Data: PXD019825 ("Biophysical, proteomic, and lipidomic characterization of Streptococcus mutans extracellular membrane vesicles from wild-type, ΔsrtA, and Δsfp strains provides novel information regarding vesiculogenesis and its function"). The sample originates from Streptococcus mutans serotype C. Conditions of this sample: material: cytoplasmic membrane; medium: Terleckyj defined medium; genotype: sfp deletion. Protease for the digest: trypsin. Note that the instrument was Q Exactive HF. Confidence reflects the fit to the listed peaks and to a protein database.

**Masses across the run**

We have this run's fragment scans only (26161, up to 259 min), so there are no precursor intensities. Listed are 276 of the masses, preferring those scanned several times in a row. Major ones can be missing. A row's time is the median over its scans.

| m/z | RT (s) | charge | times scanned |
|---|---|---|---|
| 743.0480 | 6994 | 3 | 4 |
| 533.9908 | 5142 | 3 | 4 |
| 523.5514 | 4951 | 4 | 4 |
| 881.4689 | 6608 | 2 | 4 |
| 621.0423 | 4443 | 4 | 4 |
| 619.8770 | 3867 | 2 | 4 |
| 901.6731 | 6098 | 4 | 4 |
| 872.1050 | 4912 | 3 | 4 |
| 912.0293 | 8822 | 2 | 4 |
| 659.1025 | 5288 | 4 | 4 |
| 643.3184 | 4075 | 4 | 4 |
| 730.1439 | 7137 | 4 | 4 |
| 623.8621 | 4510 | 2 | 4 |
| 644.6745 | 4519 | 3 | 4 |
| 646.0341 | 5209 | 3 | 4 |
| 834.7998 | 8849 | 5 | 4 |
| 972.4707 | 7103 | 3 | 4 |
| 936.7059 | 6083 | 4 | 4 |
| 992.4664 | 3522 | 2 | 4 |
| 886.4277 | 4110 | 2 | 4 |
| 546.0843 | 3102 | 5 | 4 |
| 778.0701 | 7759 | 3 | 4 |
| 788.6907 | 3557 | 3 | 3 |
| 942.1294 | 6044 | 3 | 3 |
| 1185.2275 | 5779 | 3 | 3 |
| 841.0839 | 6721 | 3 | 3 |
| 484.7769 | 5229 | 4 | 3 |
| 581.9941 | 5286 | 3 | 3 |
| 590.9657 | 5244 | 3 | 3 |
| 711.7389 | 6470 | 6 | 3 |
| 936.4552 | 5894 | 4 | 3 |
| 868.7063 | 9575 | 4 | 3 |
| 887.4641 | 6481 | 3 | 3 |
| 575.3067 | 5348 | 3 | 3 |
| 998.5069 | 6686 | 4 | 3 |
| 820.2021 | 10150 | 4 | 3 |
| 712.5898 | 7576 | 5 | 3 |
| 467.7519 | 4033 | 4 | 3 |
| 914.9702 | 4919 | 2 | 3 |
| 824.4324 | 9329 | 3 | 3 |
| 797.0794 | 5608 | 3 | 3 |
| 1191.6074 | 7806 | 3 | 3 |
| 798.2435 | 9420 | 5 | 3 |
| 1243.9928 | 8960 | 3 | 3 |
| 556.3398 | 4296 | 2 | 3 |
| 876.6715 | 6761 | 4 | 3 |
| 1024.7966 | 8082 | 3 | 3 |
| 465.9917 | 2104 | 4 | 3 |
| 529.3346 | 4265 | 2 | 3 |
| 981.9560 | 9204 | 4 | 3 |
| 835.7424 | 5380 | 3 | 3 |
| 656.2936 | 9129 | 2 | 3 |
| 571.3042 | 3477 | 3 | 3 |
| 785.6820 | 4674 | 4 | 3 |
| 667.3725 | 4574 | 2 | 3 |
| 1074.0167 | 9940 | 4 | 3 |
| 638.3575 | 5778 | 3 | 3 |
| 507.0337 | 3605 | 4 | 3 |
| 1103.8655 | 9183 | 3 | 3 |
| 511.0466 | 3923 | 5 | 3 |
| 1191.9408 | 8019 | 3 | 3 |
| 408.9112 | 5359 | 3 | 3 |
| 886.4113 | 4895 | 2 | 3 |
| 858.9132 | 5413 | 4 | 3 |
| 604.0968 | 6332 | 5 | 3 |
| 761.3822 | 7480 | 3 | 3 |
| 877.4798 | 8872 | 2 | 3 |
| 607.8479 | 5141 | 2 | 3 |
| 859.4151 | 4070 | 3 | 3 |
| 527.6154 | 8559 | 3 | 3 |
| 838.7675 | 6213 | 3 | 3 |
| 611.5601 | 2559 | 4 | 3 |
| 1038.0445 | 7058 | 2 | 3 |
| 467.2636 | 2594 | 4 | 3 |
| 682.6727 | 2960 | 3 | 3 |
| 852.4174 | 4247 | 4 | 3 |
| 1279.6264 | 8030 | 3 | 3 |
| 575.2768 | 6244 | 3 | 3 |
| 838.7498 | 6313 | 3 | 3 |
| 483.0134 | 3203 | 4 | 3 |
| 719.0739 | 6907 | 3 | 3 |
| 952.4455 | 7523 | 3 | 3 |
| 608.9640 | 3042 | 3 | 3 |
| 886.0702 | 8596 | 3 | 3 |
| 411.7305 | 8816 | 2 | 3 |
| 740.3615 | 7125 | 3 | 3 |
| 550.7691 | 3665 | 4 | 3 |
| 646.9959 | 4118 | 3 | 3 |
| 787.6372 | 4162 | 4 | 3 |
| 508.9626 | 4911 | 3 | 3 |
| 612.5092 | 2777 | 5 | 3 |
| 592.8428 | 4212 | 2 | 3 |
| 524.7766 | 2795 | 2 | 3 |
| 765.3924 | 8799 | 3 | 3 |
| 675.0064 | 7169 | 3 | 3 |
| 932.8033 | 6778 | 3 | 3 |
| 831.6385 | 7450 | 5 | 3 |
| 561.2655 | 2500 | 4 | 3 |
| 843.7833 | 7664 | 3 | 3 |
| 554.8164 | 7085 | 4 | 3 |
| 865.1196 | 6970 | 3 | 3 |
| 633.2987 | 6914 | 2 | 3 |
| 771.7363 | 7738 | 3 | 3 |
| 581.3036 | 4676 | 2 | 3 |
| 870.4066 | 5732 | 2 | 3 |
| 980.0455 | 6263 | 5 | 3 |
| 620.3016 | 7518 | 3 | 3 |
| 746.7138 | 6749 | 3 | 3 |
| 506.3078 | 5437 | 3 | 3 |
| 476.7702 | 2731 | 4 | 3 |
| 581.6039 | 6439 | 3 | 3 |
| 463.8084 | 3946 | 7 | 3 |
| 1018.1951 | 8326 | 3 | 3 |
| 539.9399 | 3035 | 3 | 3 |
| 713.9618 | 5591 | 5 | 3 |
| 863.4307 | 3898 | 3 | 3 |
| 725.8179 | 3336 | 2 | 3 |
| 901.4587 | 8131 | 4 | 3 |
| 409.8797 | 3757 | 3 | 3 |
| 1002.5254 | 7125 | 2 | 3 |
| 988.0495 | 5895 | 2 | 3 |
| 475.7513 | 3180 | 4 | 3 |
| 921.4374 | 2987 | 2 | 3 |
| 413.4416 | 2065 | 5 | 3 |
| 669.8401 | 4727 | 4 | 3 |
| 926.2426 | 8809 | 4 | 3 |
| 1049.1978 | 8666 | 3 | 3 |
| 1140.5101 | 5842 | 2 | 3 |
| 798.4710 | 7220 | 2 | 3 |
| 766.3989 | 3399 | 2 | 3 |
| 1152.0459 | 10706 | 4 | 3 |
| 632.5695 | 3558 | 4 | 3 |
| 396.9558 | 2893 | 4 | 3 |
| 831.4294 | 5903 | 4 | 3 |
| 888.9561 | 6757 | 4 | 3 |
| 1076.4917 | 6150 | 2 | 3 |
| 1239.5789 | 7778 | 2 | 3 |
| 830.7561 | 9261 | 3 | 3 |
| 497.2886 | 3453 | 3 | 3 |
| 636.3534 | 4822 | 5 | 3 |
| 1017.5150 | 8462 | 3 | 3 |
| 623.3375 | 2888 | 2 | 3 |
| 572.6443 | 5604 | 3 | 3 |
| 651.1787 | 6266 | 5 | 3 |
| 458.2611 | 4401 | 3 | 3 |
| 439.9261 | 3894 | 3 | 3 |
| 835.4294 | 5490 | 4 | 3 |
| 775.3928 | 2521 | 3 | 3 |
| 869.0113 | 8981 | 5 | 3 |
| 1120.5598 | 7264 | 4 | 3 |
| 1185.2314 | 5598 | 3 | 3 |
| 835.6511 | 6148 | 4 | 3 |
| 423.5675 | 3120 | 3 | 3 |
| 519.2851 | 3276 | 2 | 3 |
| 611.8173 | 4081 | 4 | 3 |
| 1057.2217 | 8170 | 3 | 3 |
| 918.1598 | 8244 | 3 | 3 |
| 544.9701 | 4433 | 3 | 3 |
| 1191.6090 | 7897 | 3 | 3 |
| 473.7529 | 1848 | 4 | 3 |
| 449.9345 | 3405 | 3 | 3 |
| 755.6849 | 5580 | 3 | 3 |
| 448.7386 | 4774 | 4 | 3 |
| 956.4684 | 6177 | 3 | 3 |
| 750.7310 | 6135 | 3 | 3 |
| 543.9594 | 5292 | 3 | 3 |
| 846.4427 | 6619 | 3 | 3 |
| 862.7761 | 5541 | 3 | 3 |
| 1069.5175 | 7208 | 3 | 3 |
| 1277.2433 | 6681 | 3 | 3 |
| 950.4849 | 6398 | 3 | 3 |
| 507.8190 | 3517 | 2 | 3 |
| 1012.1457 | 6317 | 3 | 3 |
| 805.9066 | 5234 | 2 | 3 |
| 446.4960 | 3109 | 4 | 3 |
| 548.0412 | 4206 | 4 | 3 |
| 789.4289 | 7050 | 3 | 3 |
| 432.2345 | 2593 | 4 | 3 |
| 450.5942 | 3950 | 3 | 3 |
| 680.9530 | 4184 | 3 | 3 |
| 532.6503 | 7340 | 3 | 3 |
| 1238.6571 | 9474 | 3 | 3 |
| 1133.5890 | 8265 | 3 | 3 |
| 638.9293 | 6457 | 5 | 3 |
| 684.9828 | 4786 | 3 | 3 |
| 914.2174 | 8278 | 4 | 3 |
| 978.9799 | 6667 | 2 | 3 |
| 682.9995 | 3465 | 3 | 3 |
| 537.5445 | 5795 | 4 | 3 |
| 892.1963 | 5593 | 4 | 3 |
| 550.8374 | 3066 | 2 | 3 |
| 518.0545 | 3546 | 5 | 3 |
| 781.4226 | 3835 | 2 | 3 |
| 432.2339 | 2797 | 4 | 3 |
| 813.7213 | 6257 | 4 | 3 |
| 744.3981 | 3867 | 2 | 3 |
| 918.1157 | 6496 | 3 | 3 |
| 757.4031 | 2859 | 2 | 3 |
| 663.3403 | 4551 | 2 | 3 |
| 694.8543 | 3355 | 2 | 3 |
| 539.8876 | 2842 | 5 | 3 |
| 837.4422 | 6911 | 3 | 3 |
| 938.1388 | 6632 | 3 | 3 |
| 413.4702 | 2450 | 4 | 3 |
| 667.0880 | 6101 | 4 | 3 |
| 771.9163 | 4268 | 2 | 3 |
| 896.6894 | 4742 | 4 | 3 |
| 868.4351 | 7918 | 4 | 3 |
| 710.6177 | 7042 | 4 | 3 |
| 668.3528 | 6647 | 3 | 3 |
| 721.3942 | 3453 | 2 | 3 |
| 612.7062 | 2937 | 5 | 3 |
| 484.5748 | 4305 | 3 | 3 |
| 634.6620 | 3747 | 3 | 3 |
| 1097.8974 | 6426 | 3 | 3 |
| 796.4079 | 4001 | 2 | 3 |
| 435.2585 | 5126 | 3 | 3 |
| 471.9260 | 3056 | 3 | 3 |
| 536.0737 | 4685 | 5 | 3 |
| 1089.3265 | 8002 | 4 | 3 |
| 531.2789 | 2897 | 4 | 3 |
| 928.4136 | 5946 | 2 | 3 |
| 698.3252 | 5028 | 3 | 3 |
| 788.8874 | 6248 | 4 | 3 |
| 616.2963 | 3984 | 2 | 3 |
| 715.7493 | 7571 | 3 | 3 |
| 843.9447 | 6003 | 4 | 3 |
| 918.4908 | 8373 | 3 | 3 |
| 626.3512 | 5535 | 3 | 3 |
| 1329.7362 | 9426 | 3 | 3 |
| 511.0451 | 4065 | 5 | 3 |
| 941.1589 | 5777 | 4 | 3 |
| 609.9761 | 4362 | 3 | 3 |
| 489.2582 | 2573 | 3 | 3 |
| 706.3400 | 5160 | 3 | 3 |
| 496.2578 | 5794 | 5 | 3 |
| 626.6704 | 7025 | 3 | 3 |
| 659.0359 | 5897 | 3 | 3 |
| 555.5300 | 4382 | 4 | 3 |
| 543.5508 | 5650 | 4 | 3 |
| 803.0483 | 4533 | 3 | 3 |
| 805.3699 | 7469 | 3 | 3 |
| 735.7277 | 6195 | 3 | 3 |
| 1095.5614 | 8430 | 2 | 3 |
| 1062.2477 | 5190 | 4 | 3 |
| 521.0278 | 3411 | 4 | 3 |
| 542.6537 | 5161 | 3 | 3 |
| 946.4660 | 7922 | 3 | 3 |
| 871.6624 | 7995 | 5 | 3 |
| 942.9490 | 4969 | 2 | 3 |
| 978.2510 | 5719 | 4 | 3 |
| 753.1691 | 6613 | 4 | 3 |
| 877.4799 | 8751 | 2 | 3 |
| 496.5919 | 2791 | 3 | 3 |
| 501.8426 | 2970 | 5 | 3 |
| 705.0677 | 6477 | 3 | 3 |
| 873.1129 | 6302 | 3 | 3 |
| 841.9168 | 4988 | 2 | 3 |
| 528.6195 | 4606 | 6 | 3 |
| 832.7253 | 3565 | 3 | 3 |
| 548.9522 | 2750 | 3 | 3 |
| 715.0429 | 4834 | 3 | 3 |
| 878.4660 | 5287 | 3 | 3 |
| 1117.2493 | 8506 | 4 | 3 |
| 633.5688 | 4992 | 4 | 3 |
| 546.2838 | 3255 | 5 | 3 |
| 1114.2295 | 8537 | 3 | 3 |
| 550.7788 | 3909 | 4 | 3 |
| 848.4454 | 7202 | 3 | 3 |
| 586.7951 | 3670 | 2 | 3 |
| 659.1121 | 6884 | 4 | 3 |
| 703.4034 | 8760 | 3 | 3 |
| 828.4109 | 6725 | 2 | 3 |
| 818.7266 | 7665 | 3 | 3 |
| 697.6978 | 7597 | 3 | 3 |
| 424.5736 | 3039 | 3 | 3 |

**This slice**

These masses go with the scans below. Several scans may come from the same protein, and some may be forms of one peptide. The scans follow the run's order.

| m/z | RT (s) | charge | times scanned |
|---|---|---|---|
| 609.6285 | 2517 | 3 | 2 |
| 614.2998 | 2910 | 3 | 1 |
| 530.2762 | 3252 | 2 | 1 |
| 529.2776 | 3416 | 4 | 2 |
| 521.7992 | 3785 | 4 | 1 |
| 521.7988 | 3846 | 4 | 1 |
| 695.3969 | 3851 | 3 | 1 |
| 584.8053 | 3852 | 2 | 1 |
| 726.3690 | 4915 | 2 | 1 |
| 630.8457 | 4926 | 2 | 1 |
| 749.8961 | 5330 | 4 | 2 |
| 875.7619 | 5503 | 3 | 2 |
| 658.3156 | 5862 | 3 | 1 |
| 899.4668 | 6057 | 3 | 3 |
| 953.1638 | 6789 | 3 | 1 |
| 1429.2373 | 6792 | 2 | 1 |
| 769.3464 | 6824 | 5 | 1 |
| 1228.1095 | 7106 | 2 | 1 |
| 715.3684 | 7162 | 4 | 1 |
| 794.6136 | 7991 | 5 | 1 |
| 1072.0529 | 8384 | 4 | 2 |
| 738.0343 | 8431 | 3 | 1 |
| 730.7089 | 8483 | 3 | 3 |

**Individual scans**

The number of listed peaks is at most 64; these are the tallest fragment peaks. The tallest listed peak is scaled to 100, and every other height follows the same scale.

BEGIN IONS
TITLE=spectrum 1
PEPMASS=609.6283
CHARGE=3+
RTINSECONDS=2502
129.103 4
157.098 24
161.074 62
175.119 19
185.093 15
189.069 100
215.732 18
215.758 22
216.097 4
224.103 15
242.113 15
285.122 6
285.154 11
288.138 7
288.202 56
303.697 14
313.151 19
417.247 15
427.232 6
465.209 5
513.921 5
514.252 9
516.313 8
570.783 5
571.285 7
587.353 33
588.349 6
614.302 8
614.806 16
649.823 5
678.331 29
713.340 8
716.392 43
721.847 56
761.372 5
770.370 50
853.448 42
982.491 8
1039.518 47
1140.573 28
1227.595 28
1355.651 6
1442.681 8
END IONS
Fragment matches:
175.12,y1
288.20,y2
417.25,y3
516.31,y4
587.35,y5
716.39,y6
853.45,y7
427.23,y7++
982.49,y8
1039.52,y9
1140.57,y10
570.78,y10++
1227.60,y11
614.30,y11++
649.82,y12++
1355.65,y13
678.33,y13++
1442.68,y14
721.85,y14++
770.37,y15++
513.92,y15+++
189.07,b2
288.14,b3
713.34,y14-NH3++
761.37,y15-H2O++
161.07,a2
157.10,int(PS-CO)
185.09,int(PS)
216.10,int(SGA)
224.10,int(PSG-H2O)
242.11,int(PSG)
313.15,int(PSGA)
514.25,y15+++ 13C
571.29,y10++ 13C
Hits:
* GMVPSGASTGEHEAVELR (0.99)
From: Enolase (eno, Q8DTS9)

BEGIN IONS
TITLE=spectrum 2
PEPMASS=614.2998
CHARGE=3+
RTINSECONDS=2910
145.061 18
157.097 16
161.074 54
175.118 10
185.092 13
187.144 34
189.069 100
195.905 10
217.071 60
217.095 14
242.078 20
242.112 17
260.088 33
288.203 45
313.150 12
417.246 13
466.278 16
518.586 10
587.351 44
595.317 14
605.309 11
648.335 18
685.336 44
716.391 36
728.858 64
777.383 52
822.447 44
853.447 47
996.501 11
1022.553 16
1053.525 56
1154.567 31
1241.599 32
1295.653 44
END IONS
Relative to scan 1, the neutral mass is about 14.01 Da heavier. Recurring here: scan 1's b2, y1, y2, y3, y5, y6 and y7. Shifted by that mass, divided by the ion's charge: that scan's y8 to 996.50, y9 to 1053.53, y10 to 1154.57, y11 to 1241.60, y13++ to 685.34.
Fragment matches:
175.12,y1
288.20,y2
417.25,y3
587.35,y5
716.39,y6
853.45,y7
996.50,y8
1053.53,y9
1154.57,y10
1241.60,y11
685.34,y13++
728.86,y14++
777.38,y15++
518.59,y15+++
189.07,b2
161.07,a2
145.06,int(SG)
157.10,int(PS-CO)
185.09,int(PS)
242.11,int(PSG)
313.15,int(PSGA)
Hits:
* GMVPSGASTGE[+14.0157]HEAVELR (0.90)
From: Enolase (eno, Q8DTS9)

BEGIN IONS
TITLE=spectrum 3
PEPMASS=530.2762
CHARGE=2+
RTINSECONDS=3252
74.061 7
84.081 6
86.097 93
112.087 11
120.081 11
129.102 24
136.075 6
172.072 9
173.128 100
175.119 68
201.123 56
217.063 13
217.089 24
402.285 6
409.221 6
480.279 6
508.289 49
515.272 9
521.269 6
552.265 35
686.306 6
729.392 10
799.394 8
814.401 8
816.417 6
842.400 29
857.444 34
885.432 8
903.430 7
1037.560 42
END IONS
Fragment matches:
175.12,y1
409.22,y3
508.29,y4
201.12,b2
552.27,b5
814.40,b7
885.43,b8
842.40,y7-NH3
173.13,a2
857.44,a8
521.27,parent-H2O++
74.06,imm T
86.10,imm L/I
112.09,imm R-NH3
136.08,imm Y
Hits:
* SIITDVYAR with a sodium ion in place of a proton (+21.982 Da) (unlocalised) (0.90)
From: Enolase (eno, Q8DTS9)

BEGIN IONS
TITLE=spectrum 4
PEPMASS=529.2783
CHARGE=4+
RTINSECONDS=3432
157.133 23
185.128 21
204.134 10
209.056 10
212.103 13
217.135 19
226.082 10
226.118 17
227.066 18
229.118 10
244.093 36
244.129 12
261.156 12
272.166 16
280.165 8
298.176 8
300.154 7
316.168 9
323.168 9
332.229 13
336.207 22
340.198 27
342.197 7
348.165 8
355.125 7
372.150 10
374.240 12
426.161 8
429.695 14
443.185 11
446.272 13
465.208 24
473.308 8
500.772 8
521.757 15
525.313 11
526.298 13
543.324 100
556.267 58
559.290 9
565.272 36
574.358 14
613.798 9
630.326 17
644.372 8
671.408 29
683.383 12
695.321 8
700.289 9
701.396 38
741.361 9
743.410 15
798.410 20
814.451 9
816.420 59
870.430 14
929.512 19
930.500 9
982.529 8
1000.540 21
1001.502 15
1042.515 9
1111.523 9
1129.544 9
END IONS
Fragment matches:
204.13,y2
332.23,y3
446.27,y4
543.32,y5
272.17,y5++
644.37,y6
701.40,y7
816.42,y8
929.51,y9
1000.54,y10
500.77,y10++
244.09,b2
372.15,b3
443.19,b4
556.27,b5
870.43,b8
526.30,y5-NH3
683.38,y7-H2O
342.20,y7-H2O++
798.41,y8-H2O
982.53,y10-H2O
226.08,b2-H2O
227.07,b2-NH3
355.13,b3-NH3
426.16,b4-NH3
157.13,int(AI-CO)
185.13,int(AI)
212.10,int(PN)
229.12,int(ID)
244.13,int(DK)
300.15,int(AID)
316.17,int(AMI)
340.20,int(PNK)
Hits:
* DQQAIDKAMIALDGTPNKGK (0.99)
From: Enolase (eno, Q8DTS9)

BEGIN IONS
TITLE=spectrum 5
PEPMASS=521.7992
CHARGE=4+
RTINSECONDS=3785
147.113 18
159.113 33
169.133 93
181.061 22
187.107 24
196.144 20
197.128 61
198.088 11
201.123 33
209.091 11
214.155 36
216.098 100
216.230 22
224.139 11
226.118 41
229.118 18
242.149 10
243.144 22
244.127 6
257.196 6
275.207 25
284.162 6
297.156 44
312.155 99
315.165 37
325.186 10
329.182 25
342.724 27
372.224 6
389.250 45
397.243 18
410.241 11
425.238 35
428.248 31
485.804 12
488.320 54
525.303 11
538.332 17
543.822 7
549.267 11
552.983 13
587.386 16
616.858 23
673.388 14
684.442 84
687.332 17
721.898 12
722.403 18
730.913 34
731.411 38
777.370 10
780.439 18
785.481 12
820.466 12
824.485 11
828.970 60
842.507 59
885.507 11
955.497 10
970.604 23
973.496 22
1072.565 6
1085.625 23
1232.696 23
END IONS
Fragment matches:
147.11,y1
275.21,y2
389.25,y3
488.32,y4
587.39,y5
684.44,y6
342.72,y6++
785.48,y7
842.51,y8
970.60,y9
485.80,y9++
1085.63,y10
1232.70,y11
616.86,y11++
673.39,y12++
730.91,y13++
780.44,y14++
828.97,y15++
552.98,y15+++
885.51,y16++
187.11,b2
315.17,b3
428.25,b4
525.30,b5
257.20,y2-H2O
372.22,y3-NH3
721.90,y13-H2O++
722.40,y13-NH3++
297.16,b3-H2O
410.24,b4-H2O
159.11,a2
169.13,int(PV-CO)
197.13,int(PV)
198.09,int(SQ-H2O)
201.12,int(DI-CO)
214.16,int(QL-CO)
216.10,int(SQ)
229.12,int(DI)
242.15,int(QL)
243.14,int(NK)
244.13,int(DK)
312.16,int(PVD)
329.18,int(SQL)
397.24,int(TPVV)
425.24,int(LPVD)
538.33,int(PVVNK)
687.33,int(PVDIFD)
731.41,y13++ 13C
Hits:
* VSQLPVDIFDKGTPVVNKK (0.99)
From: ABC transporter substrate-binding protein (IGS65_001420, A0AAX1K2Z9)

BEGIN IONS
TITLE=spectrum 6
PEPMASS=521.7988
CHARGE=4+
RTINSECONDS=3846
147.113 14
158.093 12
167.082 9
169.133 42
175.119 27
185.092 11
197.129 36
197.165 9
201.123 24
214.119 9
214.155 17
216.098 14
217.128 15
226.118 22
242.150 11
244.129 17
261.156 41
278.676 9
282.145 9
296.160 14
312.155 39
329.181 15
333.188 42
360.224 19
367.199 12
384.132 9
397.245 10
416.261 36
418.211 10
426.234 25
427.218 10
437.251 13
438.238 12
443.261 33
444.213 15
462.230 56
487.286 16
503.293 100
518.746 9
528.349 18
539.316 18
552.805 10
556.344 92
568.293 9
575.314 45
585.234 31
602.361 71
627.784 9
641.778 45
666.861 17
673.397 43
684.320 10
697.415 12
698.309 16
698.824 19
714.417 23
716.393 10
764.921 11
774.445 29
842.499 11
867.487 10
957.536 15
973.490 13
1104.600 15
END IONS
Fragment matches:
147.11,y1
261.16,y2
360.22,y3
714.42,y7
957.54,y9
1104.60,y10
552.81,y10++
666.86,y12++
716.39,y13++
443.26,b4
556.34,b5
278.68,b5++
867.49,b8
764.92,b14++
244.13,y2-NH3
426.23,b4-NH3
539.32,b5-NH3
528.35,a5
312.16,int(PVD)
329.18,int(SQL)
397.25,int(TPVV)
Hits:
* KVSQLPVDIFDKGTPVVNK (0.99)
From: ABC transporter substrate-binding protein (IGS65_001420, A0AAX1K2Z9)
Likely also present: QIAAAMTTTAVSGLAR/3 at m/z 521.28, with y1 175.12, b2 242.15, y4 416.26, y5 503.29, y6 602.36, y7 673.40, y8 774.45

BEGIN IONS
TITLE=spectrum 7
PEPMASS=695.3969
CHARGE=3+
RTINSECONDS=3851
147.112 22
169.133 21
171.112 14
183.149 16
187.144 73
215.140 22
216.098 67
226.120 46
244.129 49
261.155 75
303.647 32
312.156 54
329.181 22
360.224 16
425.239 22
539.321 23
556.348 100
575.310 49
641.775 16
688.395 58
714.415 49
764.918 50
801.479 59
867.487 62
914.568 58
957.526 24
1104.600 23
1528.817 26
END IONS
Same neutral mass as scan 6, at another charge and at about the same time. Recurring here: scan 6's b8, b14++, y1, y2, y3, y7, y9 and y10.
Fragment matches:
147.11,y1
261.16,y2
360.22,y3
714.42,y7
957.53,y9
1104.60,y10
556.35,b5
867.49,b8
1528.82,b14
764.92,b14++
244.13,y2-NH3
539.32,b5-NH3
425.24,b8-H2O++
216.10,int(SQ)
312.16,int(PVD)
329.18,int(SQL)
Hits:
* KVSQLPVDIFDKGTPVVNK (0.99)
From: ABC transporter substrate-binding protein (IGS65_001420, A0AAX1K2Z9)

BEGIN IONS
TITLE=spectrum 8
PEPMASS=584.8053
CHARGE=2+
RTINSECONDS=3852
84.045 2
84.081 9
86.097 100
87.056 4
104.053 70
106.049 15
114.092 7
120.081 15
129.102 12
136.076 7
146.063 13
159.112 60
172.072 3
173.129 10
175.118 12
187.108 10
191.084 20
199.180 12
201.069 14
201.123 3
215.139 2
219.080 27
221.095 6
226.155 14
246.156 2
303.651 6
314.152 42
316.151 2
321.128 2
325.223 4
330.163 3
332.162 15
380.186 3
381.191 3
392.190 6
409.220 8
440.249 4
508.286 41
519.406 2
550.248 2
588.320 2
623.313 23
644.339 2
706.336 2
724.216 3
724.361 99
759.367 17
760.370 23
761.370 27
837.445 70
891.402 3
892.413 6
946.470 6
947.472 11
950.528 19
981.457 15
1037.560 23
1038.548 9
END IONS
Relative to scan 3, the neutral mass is about 109.06 Da heavier. The peaks in common include scan 3's y1, y3 and y4.
Fragment matches:
175.12,y1
246.16,y2
409.22,y3
508.29,y4
623.31,y5
724.36,y6
837.45,y7
950.53,y8
1037.56,y9
219.08,b2
332.16,b3
392.19,y3-NH3
303.65,y5-NH3++
201.07,b2-H2O
314.15,b3-H2O
191.08,a2
173.13,int(SI-CO)
201.12,int(SI)
215.14,int(IT)
316.15,int(TDV)
330.16,int(ITD)
86.10,imm L/I
104.05,imm M
136.08,imm Y
Hits:
* MSIITDVYAR (0.99)
From: Enolase (eno, Q8DTS9)

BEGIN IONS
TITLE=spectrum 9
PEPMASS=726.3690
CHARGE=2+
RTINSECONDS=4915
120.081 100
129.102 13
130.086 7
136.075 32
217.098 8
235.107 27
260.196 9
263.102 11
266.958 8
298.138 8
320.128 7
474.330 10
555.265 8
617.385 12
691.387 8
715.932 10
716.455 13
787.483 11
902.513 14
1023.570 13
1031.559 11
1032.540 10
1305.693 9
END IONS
Fragment matches:
260.20,y2
474.33,y4
617.39,y5
716.46,y6
787.48,y7
902.51,y8
1031.56,y9
263.10,b2
320.13,b3
129.10,y1-H2O
130.09,y1-NH3
235.11,a2
120.08,imm F
Hits:
* FDGTEDAVE[+14.0157]TIIK (0.90)
From: Enolase (eno, Q8DTS9)

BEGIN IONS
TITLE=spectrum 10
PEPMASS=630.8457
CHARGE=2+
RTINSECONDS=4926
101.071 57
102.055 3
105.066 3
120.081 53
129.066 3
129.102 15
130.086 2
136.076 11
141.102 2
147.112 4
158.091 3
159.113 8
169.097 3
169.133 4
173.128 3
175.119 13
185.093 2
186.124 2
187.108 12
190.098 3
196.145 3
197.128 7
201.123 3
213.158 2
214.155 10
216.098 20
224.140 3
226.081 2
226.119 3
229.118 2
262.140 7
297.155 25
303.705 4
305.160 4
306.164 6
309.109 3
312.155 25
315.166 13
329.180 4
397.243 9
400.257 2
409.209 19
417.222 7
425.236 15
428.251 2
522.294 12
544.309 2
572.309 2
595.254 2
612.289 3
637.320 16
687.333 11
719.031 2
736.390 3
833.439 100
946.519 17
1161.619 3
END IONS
Against scan 5, the neutral mass is about 823.49 Da lighter. Shared peaks include that scan's b2, b3, b4 and y1. Shifted by that mass, divided by the ion's charge: scan 5's y10 to 262.14 (y2 here), y11 to 409.21 (y3 here), y15++ to 417.22 (y7++ here).
Fragment matches:
147.11,y1
262.14,y2
409.21,y3
522.29,y4
637.32,y5
736.39,y6
833.44,y7
417.22,y7++
946.52,y8
1161.62,y10
187.11,b2
315.17,b3
428.25,b4
129.10,y1-H2O
130.09,y1-NH3
572.31,y10-H2O++
169.10,b2-H2O
297.16,b3-H2O
159.11,a2
400.26,a4
169.13,int(PV-CO)
197.13,int(PV)
201.12,int(DI-CO)
216.10,int(SQ)
229.12,int(DI)
312.16,int(PVD)
329.18,int(SQL)
687.33,int(PVDIFD)
101.07,imm Q
120.08,imm F
Hits:
* VSQLPVDIFDK (0.99)
From: ABC transporter substrate-binding protein (IGS65_001420, A0AAX1K2Z9)

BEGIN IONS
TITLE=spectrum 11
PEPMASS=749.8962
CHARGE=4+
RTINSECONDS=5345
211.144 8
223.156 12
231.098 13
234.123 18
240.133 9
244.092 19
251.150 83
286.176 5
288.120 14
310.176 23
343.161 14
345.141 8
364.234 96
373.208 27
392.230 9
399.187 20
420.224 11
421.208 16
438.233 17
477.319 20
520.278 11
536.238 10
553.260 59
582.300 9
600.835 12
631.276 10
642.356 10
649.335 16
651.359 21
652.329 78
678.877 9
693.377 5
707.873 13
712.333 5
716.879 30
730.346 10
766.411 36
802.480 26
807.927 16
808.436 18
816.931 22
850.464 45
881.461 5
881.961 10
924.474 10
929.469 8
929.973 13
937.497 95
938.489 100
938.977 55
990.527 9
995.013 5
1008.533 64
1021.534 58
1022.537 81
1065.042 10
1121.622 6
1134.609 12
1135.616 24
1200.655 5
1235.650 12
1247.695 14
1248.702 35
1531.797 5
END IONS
Fragment matches:
310.18,y2
438.23,y3
553.26,y4
652.33,y5
850.46,y7
937.50,y8
1008.53,y9
1121.62,y10
1235.65,y12
802.48,b7
1200.66,b11
600.84,b11++
651.36,b12++
716.88,b13++
1531.80,b14
766.41,b14++
816.93,b15++
881.46,b16++
938.49,b18++
995.01,b19++
420.22,y3-H2O
421.21,y3-NH3
536.24,y4-NH3
990.53,y9-H2O
642.36,b12-H2O++
707.87,b13-H2O++
807.93,b15-H2O++
929.47,b18-H2O++
929.97,b18-NH3++
1021.53,b20-H2O++
1065.04,b21-H2O++
211.14,int(PI)
231.10,int(TE)
244.09,int(DQ)
286.18,int(SVV)
288.12,int(TEG)
343.16,int(VDQ)
345.14,int(TEGG)
399.19,int(PSVD)
631.28,int(PSVDTM)
808.44,b15-H2O++ 13C
881.96,b16++ 13C
Hits:
* TAKKPIYPSVDTMVTEGGLASVVVDQYK (0.99)
From: ABC transporter substrate-binding protein (IGS65_001420, A0AAX1K2Z9)

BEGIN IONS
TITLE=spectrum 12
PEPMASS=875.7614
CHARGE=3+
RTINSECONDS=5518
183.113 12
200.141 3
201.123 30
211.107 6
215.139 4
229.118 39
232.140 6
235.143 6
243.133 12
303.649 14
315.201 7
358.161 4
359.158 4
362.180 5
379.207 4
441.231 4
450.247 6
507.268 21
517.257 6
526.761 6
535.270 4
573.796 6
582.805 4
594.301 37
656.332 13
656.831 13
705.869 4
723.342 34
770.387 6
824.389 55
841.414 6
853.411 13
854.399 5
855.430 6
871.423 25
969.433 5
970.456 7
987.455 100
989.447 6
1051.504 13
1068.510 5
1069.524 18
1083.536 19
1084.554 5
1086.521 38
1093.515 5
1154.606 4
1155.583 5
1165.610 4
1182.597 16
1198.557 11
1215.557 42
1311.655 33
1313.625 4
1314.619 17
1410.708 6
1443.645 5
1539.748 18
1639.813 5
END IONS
Fragment matches:
232.14,y2
379.21,y3
450.25,y4
507.27,y5
594.30,y6
723.34,y7
362.18,y7++
824.39,y8
987.46,y9
1086.52,y10
1215.56,y11
1314.62,y12
229.12,b2
871.42,b8
1069.52,b10
535.27,b10++
1182.60,b11
1311.66,b12
656.33,b12++
1410.71,b13
705.87,b13++
1539.75,b14
770.39,b14++
969.43,y9-H2O
1068.51,y10-H2O
1198.56,y11-NH3
1639.81,y15-H2O
211.11,b2-H2O
853.41,b8-H2O
854.40,b8-NH3
1051.50,b10-H2O
526.76,b10-NH3++
582.81,b11-H2O++
201.12,a2
215.14,int(TL)
243.13,int(LE)
358.16,int(EVE)
441.23,int(PTLE)
656.83,b12++ 13C
Hits:
* EVLDSRGNPTLEVEVYTESGAFGR (0.99)
From: Enolase (eno, Q8DTS9)

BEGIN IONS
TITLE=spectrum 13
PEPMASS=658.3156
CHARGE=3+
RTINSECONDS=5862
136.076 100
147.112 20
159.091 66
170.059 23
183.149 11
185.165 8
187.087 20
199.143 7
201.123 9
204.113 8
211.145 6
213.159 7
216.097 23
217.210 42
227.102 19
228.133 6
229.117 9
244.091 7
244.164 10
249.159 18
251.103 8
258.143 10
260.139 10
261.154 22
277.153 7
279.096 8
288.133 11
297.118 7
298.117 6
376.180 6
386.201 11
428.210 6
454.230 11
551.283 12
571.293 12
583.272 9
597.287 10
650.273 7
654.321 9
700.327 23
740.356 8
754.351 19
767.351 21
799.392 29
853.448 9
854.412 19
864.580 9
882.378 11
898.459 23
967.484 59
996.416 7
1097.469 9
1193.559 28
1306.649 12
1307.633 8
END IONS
Fragment matches:
147.11,y1
551.28,y4
767.35,y6
882.38,y7
996.42,y8
1097.47,y9
288.13,b2
1307.63,b11
258.14,y2-NH3
386.20,y3-H2O
260.14,a2
159.09,imm W
Hits:
* TWSQFILTNDTDFEQK (0.98)
From: Class I SAM-dependent RNA methyltransferase (IGS65_005550, A0AAX1K0U0)
Likely also present: LPERDEINPEINEALVVEFYNK/4 at m/z 658.59, with b2 211.15, y2 261.15, y5 700.33, b6 740.36, y6 799.39, y7 898.46, b8 967.48, b11 1306.65

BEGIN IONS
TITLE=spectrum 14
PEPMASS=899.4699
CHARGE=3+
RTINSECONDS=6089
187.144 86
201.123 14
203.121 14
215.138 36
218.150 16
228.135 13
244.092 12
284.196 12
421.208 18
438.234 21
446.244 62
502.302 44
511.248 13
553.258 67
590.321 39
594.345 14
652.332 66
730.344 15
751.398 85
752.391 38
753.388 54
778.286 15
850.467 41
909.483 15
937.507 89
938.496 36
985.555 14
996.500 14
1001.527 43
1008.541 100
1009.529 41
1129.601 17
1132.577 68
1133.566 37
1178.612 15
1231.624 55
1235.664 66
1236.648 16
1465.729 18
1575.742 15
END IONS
Against scan 11, the neutral mass is about 300.17 Da lighter. Recurring here: scan 11's y3, y4, y5, y7, y8, y9 and y12. Moved by the same mass: scan 11's b7 to 502.30 (b4 here), b14 to 1231.62 (b11 here).
Fragment matches:
438.23,y3
553.26,y4
652.33,y5
751.40,y6
850.47,y7
937.51,y8
1008.54,y9
1235.66,y12
1465.73,y14
502.30,b4
1001.53,b9
1132.58,b10
1231.62,b11
1575.74,b15
421.21,y3-NH3
201.12,int(VT)
228.14,int(GGL)
244.09,int(DQ)
Hits:
* KPIYPSVDTMVTEGGLASVVVDQYK (0.99)
From: ABC transporter substrate-binding protein (IGS65_001420, A0AAX1K2Z9)

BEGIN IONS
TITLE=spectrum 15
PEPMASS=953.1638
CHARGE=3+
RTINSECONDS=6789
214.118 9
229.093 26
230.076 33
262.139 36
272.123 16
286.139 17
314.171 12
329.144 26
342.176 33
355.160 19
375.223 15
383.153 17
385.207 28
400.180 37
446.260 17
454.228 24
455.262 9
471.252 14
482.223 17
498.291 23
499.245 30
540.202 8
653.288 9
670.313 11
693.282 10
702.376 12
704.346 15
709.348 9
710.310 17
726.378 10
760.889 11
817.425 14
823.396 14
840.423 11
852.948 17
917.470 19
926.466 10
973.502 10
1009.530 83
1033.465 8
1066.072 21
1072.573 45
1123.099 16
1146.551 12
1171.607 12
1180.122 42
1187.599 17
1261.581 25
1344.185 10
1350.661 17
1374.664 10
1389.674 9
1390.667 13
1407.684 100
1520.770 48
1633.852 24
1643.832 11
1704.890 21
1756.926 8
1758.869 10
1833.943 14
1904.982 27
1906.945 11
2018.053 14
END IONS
Fragment matches:
262.14,y2
375.22,y3
446.26,y4
702.38,y6
973.50,y8
1072.57,y9
1187.60,y10
1350.66,y11
1407.68,y12
704.35,y12++
1520.77,y13
760.89,y13++
1633.85,y14
817.43,y14++
1704.89,y15
852.95,y15++
1833.94,y16
917.47,y16++
1904.98,y17
2018.05,y18
1009.53,y18++
1066.07,y19++
1123.10,y20++
1180.12,y21++
1344.19,y24++
286.14,b3
400.18,b4
499.25,b5
840.42,b8
1389.67,y12-H2O
1390.67,y12-NH3
1171.61,y21-NH3++
383.15,b4-NH3
482.22,b5-NH3
710.31,b7-NH3
823.40,b8-NH3
471.25,a5
214.12,int(NV)
229.09,int(NN)
230.08,int(DN)
272.12,int(AEA)
314.17,int(IAE)
329.14,int(VDN)
342.18,int(NNI)
385.21,int(IAEA)
455.26,int(NNII)
Hits:
* AVDNVNNIIAEALIGYDVRDQQAIDK (0.99)
From: Enolase (eno, Q8DTS9)

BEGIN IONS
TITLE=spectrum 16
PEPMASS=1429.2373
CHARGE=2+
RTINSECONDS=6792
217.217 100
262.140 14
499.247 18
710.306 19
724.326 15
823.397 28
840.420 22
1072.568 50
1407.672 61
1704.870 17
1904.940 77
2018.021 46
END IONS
The same neutral mass as scan 15, at another charge and at about the same time. The peaks in common include that scan's b5, b8, y2, y9, y12, y15 and y18.
Fragment matches:
262.14,y2
1072.57,y9
1407.67,y12
1704.87,y15
1904.94,y17
2018.02,y18
499.25,b5
840.42,b8
710.31,b7-NH3
823.40,b8-NH3
Hits:
* AVDNVNNIIAEALIGYDVRDQQAIDK (0.90)
From: Enolase (eno, Q8DTS9)

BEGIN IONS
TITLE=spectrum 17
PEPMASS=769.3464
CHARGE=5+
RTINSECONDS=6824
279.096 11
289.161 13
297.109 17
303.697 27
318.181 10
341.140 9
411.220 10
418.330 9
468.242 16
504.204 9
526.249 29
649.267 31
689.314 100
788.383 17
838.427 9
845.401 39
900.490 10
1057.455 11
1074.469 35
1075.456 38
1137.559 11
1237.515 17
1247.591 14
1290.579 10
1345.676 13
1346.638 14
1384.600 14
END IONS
Fragment matches:
411.22,y3
526.25,y4
689.31,y5
788.38,y6
845.40,y7
1074.47,y9
1237.52,y10
1384.60,y11
1345.68,b13
1057.46,y9-NH3
468.24,b5-H2O
279.10,int(YD)
318.18,int(FLG)
Hits:
* AIETAGYKPGEEVFLGFDC[+57.0215]ASSEFYDNGVYDYTK (0.90)
From: Enolase (eno, Q8DTS9)

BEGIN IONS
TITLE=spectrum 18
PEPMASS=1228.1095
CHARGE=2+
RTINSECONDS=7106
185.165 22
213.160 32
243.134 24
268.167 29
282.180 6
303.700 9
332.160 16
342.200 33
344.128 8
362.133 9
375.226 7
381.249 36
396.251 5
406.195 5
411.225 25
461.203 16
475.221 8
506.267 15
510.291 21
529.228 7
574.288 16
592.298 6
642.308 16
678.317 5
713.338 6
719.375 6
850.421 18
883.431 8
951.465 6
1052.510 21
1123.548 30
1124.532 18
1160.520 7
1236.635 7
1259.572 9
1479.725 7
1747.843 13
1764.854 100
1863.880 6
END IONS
Fragment matches:
375.23,y3
506.27,y4
719.38,y6
850.42,y7
951.47,y8
1052.51,y9
1123.55,y10
1236.64,y11
1479.73,y13
1764.85,y16
213.16,b2
342.20,b3
592.30,b5
1747.84,y16-NH3
574.29,b5-H2O
185.17,a2
243.13,int(LE)
406.20,int(LEY)
529.23,int(PSTNE)
642.31,int(PSTNEI)
Hits:
* VLEYSVPSTNEIATTMNVMLDK (0.99)
From: ABC transporter substrate-binding protein (IGS65_001420, A0AAX1K2Z9)

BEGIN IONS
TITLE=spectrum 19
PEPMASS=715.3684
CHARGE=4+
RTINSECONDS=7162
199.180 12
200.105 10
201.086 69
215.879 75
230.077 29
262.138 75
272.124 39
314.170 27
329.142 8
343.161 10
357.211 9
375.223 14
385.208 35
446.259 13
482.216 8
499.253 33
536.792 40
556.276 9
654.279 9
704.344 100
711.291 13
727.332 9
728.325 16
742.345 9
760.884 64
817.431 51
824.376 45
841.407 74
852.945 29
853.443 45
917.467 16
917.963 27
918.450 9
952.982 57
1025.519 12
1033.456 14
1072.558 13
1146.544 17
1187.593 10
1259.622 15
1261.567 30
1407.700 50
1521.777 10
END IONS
Fragment matches:
262.14,y2
375.22,y3
446.26,y4
1072.56,y9
536.79,y9++
1187.59,y10
1407.70,y12
704.34,y12++
760.88,y13++
817.43,y14++
852.95,y15++
917.47,y16++
952.98,y17++
499.25,b5
728.33,b7
841.41,b8
1025.52,b10
357.21,y3-H2O
482.22,b5-NH3
711.29,b7-NH3
824.38,b8-NH3
201.09,int(AE)
230.08,int(DN)
272.12,int(AEA)
314.17,int(IAE)
329.14,int(VDN)
343.16,int(N[+0.9840]NI)
385.21,int(IAEA)
853.44,y15++ 13C
917.96,y16++ 13C
Hits:
* AVDNVN[+0.9840]NIIAEALIGYDVRDQQAIDK (0.40)
* AVDNVNN[+0.9840]IIAEALIGYDVRDQQAIDK (0.35)
* AVDN[+0.9840]VNNIIAEALIGYDVRDQQAIDK (0.20)
The doubt is over which residue is modified.
From: Enolase (eno, Q8DTS9)

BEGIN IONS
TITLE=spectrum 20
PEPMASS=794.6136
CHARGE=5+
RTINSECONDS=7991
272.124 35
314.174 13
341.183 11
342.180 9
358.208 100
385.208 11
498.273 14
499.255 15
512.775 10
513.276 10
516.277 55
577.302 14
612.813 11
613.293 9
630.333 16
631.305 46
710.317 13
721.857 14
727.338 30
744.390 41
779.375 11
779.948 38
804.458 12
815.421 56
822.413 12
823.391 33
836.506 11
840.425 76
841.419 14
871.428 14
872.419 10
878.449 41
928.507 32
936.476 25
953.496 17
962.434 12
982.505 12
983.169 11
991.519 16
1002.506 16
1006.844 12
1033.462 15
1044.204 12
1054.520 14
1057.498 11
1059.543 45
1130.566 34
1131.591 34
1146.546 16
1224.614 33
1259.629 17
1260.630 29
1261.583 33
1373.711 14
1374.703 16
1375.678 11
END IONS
Compared with scan 15, this peptide measures about 1111.56 Da heavier. Shared peaks include that scan's b5 and b8. Shifted by that mass: scan 15's y2 to 1373.71 (y13 here).
Fragment matches:
358.21,y3
516.28,y5
631.31,y6
744.39,y7
815.42,y8
928.51,y9
1059.54,y10
1130.57,y11
1373.71,y13
982.51,y27+++
499.26,b5
613.29,b6
727.34,b7
840.43,b8
953.50,b9
1224.61,b12
341.18,y3-NH3
498.27,y5-H2O
710.32,b7-NH3
822.41,b8-H2O
823.39,b8-NH3
936.48,b9-NH3
272.12,int(AEA)
342.18,int(NNI)
385.21,int(IAEA)
1374.70,y13 13C
Hits:
* AVDNVNNIIAEALIGYDVRDQQAIDKAMIALDGTPNK (0.90)
From: Enolase (eno, Q8DTS9)

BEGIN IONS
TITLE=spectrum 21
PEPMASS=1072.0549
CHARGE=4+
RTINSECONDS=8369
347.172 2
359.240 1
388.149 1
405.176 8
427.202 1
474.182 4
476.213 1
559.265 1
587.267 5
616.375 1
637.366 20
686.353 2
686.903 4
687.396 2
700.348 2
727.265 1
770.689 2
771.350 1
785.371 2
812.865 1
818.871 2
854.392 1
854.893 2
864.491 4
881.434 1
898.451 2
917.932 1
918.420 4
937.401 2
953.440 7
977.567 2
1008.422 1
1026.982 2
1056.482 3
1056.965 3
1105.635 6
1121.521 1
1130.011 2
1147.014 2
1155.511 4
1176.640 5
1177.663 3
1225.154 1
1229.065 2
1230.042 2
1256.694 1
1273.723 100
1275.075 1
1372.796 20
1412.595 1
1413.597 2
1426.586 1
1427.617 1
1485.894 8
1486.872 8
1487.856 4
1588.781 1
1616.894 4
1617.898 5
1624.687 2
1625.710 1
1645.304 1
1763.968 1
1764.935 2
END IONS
Fragment matches:
359.24,y3
616.38,y5
864.49,y7
1616.89,y15
1763.97,y16
1176.64,y21++
1225.15,y22++
1617.90,y15 13C
Hits:
* VLPTPMMNIINGGSHSDAPIAFQEFM[+15.9949]IVPAGAPTFKEALR isolated at M+1 (0.40)
* VLPTPMMNIIN[+0.9840]GGSHSDAPIAFQEFM[+15.9949]IVPAGAPTFKEALR (0.15)
Either deamidation, or the instrument picked a heavier isotope.
From: Enolase (eno, Q8DTS9), if the peptide is right

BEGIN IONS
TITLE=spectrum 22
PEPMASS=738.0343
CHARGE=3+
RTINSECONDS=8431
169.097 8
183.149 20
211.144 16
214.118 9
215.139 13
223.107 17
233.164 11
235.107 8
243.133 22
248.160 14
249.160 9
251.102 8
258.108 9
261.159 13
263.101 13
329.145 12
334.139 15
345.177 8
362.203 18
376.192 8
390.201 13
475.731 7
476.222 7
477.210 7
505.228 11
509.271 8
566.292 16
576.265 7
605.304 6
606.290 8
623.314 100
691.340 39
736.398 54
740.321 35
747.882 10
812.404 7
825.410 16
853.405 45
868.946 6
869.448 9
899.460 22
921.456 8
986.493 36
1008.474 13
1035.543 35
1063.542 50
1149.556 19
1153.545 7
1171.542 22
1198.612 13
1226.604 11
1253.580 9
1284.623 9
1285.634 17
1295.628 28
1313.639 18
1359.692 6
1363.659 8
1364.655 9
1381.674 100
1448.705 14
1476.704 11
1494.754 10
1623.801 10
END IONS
Fragment matches: -
Hits: unknown

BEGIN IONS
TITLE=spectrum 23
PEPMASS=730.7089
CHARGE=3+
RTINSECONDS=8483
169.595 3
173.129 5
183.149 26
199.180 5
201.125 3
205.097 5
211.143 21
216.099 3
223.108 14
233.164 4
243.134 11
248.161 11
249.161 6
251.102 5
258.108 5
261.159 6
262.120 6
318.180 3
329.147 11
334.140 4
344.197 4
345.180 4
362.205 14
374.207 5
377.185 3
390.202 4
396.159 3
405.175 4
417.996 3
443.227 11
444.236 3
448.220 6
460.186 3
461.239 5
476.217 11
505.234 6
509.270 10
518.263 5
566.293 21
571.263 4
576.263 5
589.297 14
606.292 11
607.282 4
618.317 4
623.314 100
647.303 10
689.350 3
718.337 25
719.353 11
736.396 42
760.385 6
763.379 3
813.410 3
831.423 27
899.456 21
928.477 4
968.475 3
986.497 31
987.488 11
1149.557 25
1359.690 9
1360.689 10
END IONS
Fragment matches:
248.16,y2
362.21,y3
509.27,y4
566.29,y5
623.31,y6
736.40,y7
899.46,y8
986.50,y9
1149.56,y10
1359.69,y12
329.15,b4
476.22,b5
589.30,b6
718.34,b7
831.42,b8
928.48,b9
344.20,y3-H2O
345.18,y3-NH3
606.29,y6-NH3
968.48,y9-H2O
813.41,b8-H2O
448.22,a5
183.15,int(IP-CO)
205.10,int(GF)
211.14,int(IP)
216.10,int(NT)
223.11,int(YS-CO)
233.16,int(FL-CO)
243.13,int(LE)
251.10,int(YS)
258.11,int(AAD)
261.16,int(FL)
262.12,int(FN)
334.14,int(ADF)
374.21,int(PLY)
390.20,int(FLE)
405.18,int(AADF)
461.24,int(PLYS)
1360.69,y12 13C
Hits:
* AAADFLEIPLYSYLGGFNTK (0.99)
From: Enolase (eno, Q8DTS9)

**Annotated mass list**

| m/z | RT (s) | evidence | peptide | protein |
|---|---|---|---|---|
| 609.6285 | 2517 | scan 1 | GMVPSGASTGEHEAVELR | eno |
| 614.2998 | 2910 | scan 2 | GMVPSGASTGE[+14.0157]HEAVELR | eno |
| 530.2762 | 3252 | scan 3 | SIITDVYAR, carrying a sodium ion in place of a proton (+21.982 Da) at an undetermined site | eno |
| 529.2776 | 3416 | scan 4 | DQQAIDKAMIALDGTPNKGK | eno |
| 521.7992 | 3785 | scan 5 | VSQLPVDIFDKGTPVVNKK | ABC transporter substrate-binding protein (A0AAX1K2Z9) |
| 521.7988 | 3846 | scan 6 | KVSQLPVDIFDKGTPVVNK | ABC transporter substrate-binding protein (A0AAX1K2Z9) |
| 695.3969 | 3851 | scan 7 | KVSQLPVDIFDKGTPVVNK | ABC transporter substrate-binding protein (A0AAX1K2Z9) |
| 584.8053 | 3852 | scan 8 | MSIITDVYAR | eno |
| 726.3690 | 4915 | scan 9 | FDGTEDAVE[+14.0157]TIIK | eno |
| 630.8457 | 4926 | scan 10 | VSQLPVDIFDK | ABC transporter substrate-binding protein (A0AAX1K2Z9) |
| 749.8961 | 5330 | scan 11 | TAKKPIYPSVDTMVTEGGLASVVVDQYK | ABC transporter substrate-binding protein (A0AAX1K2Z9) |
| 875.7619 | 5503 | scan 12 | EVLDSRGNPTLEVEVYTESGAFGR | eno |
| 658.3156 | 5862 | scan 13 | TWSQFILTNDTDFEQK | Class I SAM-dependent RNA methyltransferase (A0AAX1K0U0) |
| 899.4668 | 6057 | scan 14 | KPIYPSVDTMVTEGGLASVVVDQYK | ABC transporter substrate-binding protein (A0AAX1K2Z9) |
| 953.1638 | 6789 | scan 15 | AVDNVNNIIAEALIGYDVRDQQAIDK | eno |
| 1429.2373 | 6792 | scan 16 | AVDNVNNIIAEALIGYDVRDQQAIDK | eno |
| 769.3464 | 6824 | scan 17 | AIETAGYKPGEEVFLGFDC[+57.0215]ASSEFYDNGVYDYTK | eno |
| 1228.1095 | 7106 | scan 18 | VLEYSVPSTNEIATTMNVMLDK | ABC transporter substrate-binding protein (A0AAX1K2Z9) |
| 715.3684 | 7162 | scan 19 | AVDNVN[+0.9840]NIIAEALIGYDVRDQQAIDK (site uncertain) | eno |
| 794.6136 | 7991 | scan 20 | AVDNVNNIIAEALIGYDVRDQQAIDKAMIALDGTPNK | eno |
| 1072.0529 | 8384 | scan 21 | VLPTPMMNIINGGSHSDAPIAFQEFM[+15.9949]IVPAGAPTFKEALR isolated at M+1 (only a guess) | eno, if the peptide is right |
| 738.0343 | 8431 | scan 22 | unlabelled | - |
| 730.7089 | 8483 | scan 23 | AAADFLEIPLYSYLGGFNTK | eno |

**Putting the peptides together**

- Scans 1, 2, 3, 4, 8, 9, 12, 15, 16, 17, 19, 20 and 23: 10 peptides of Enolase (eno, Q8DTS9). These scans cover residues 1-52, 67-105, 121-140 and 212-258 of its 432 residues. Scan 21 may belong here too.
- Scans 5, 6, 7, 10, 11, 14 and 18: 6 peptides of ABC transporter substrate-binding protein (IGS65_001420, A0AAX1K2Z9). These scans cover residues 201-222, 247-274 and 291-310 of its 333 residues.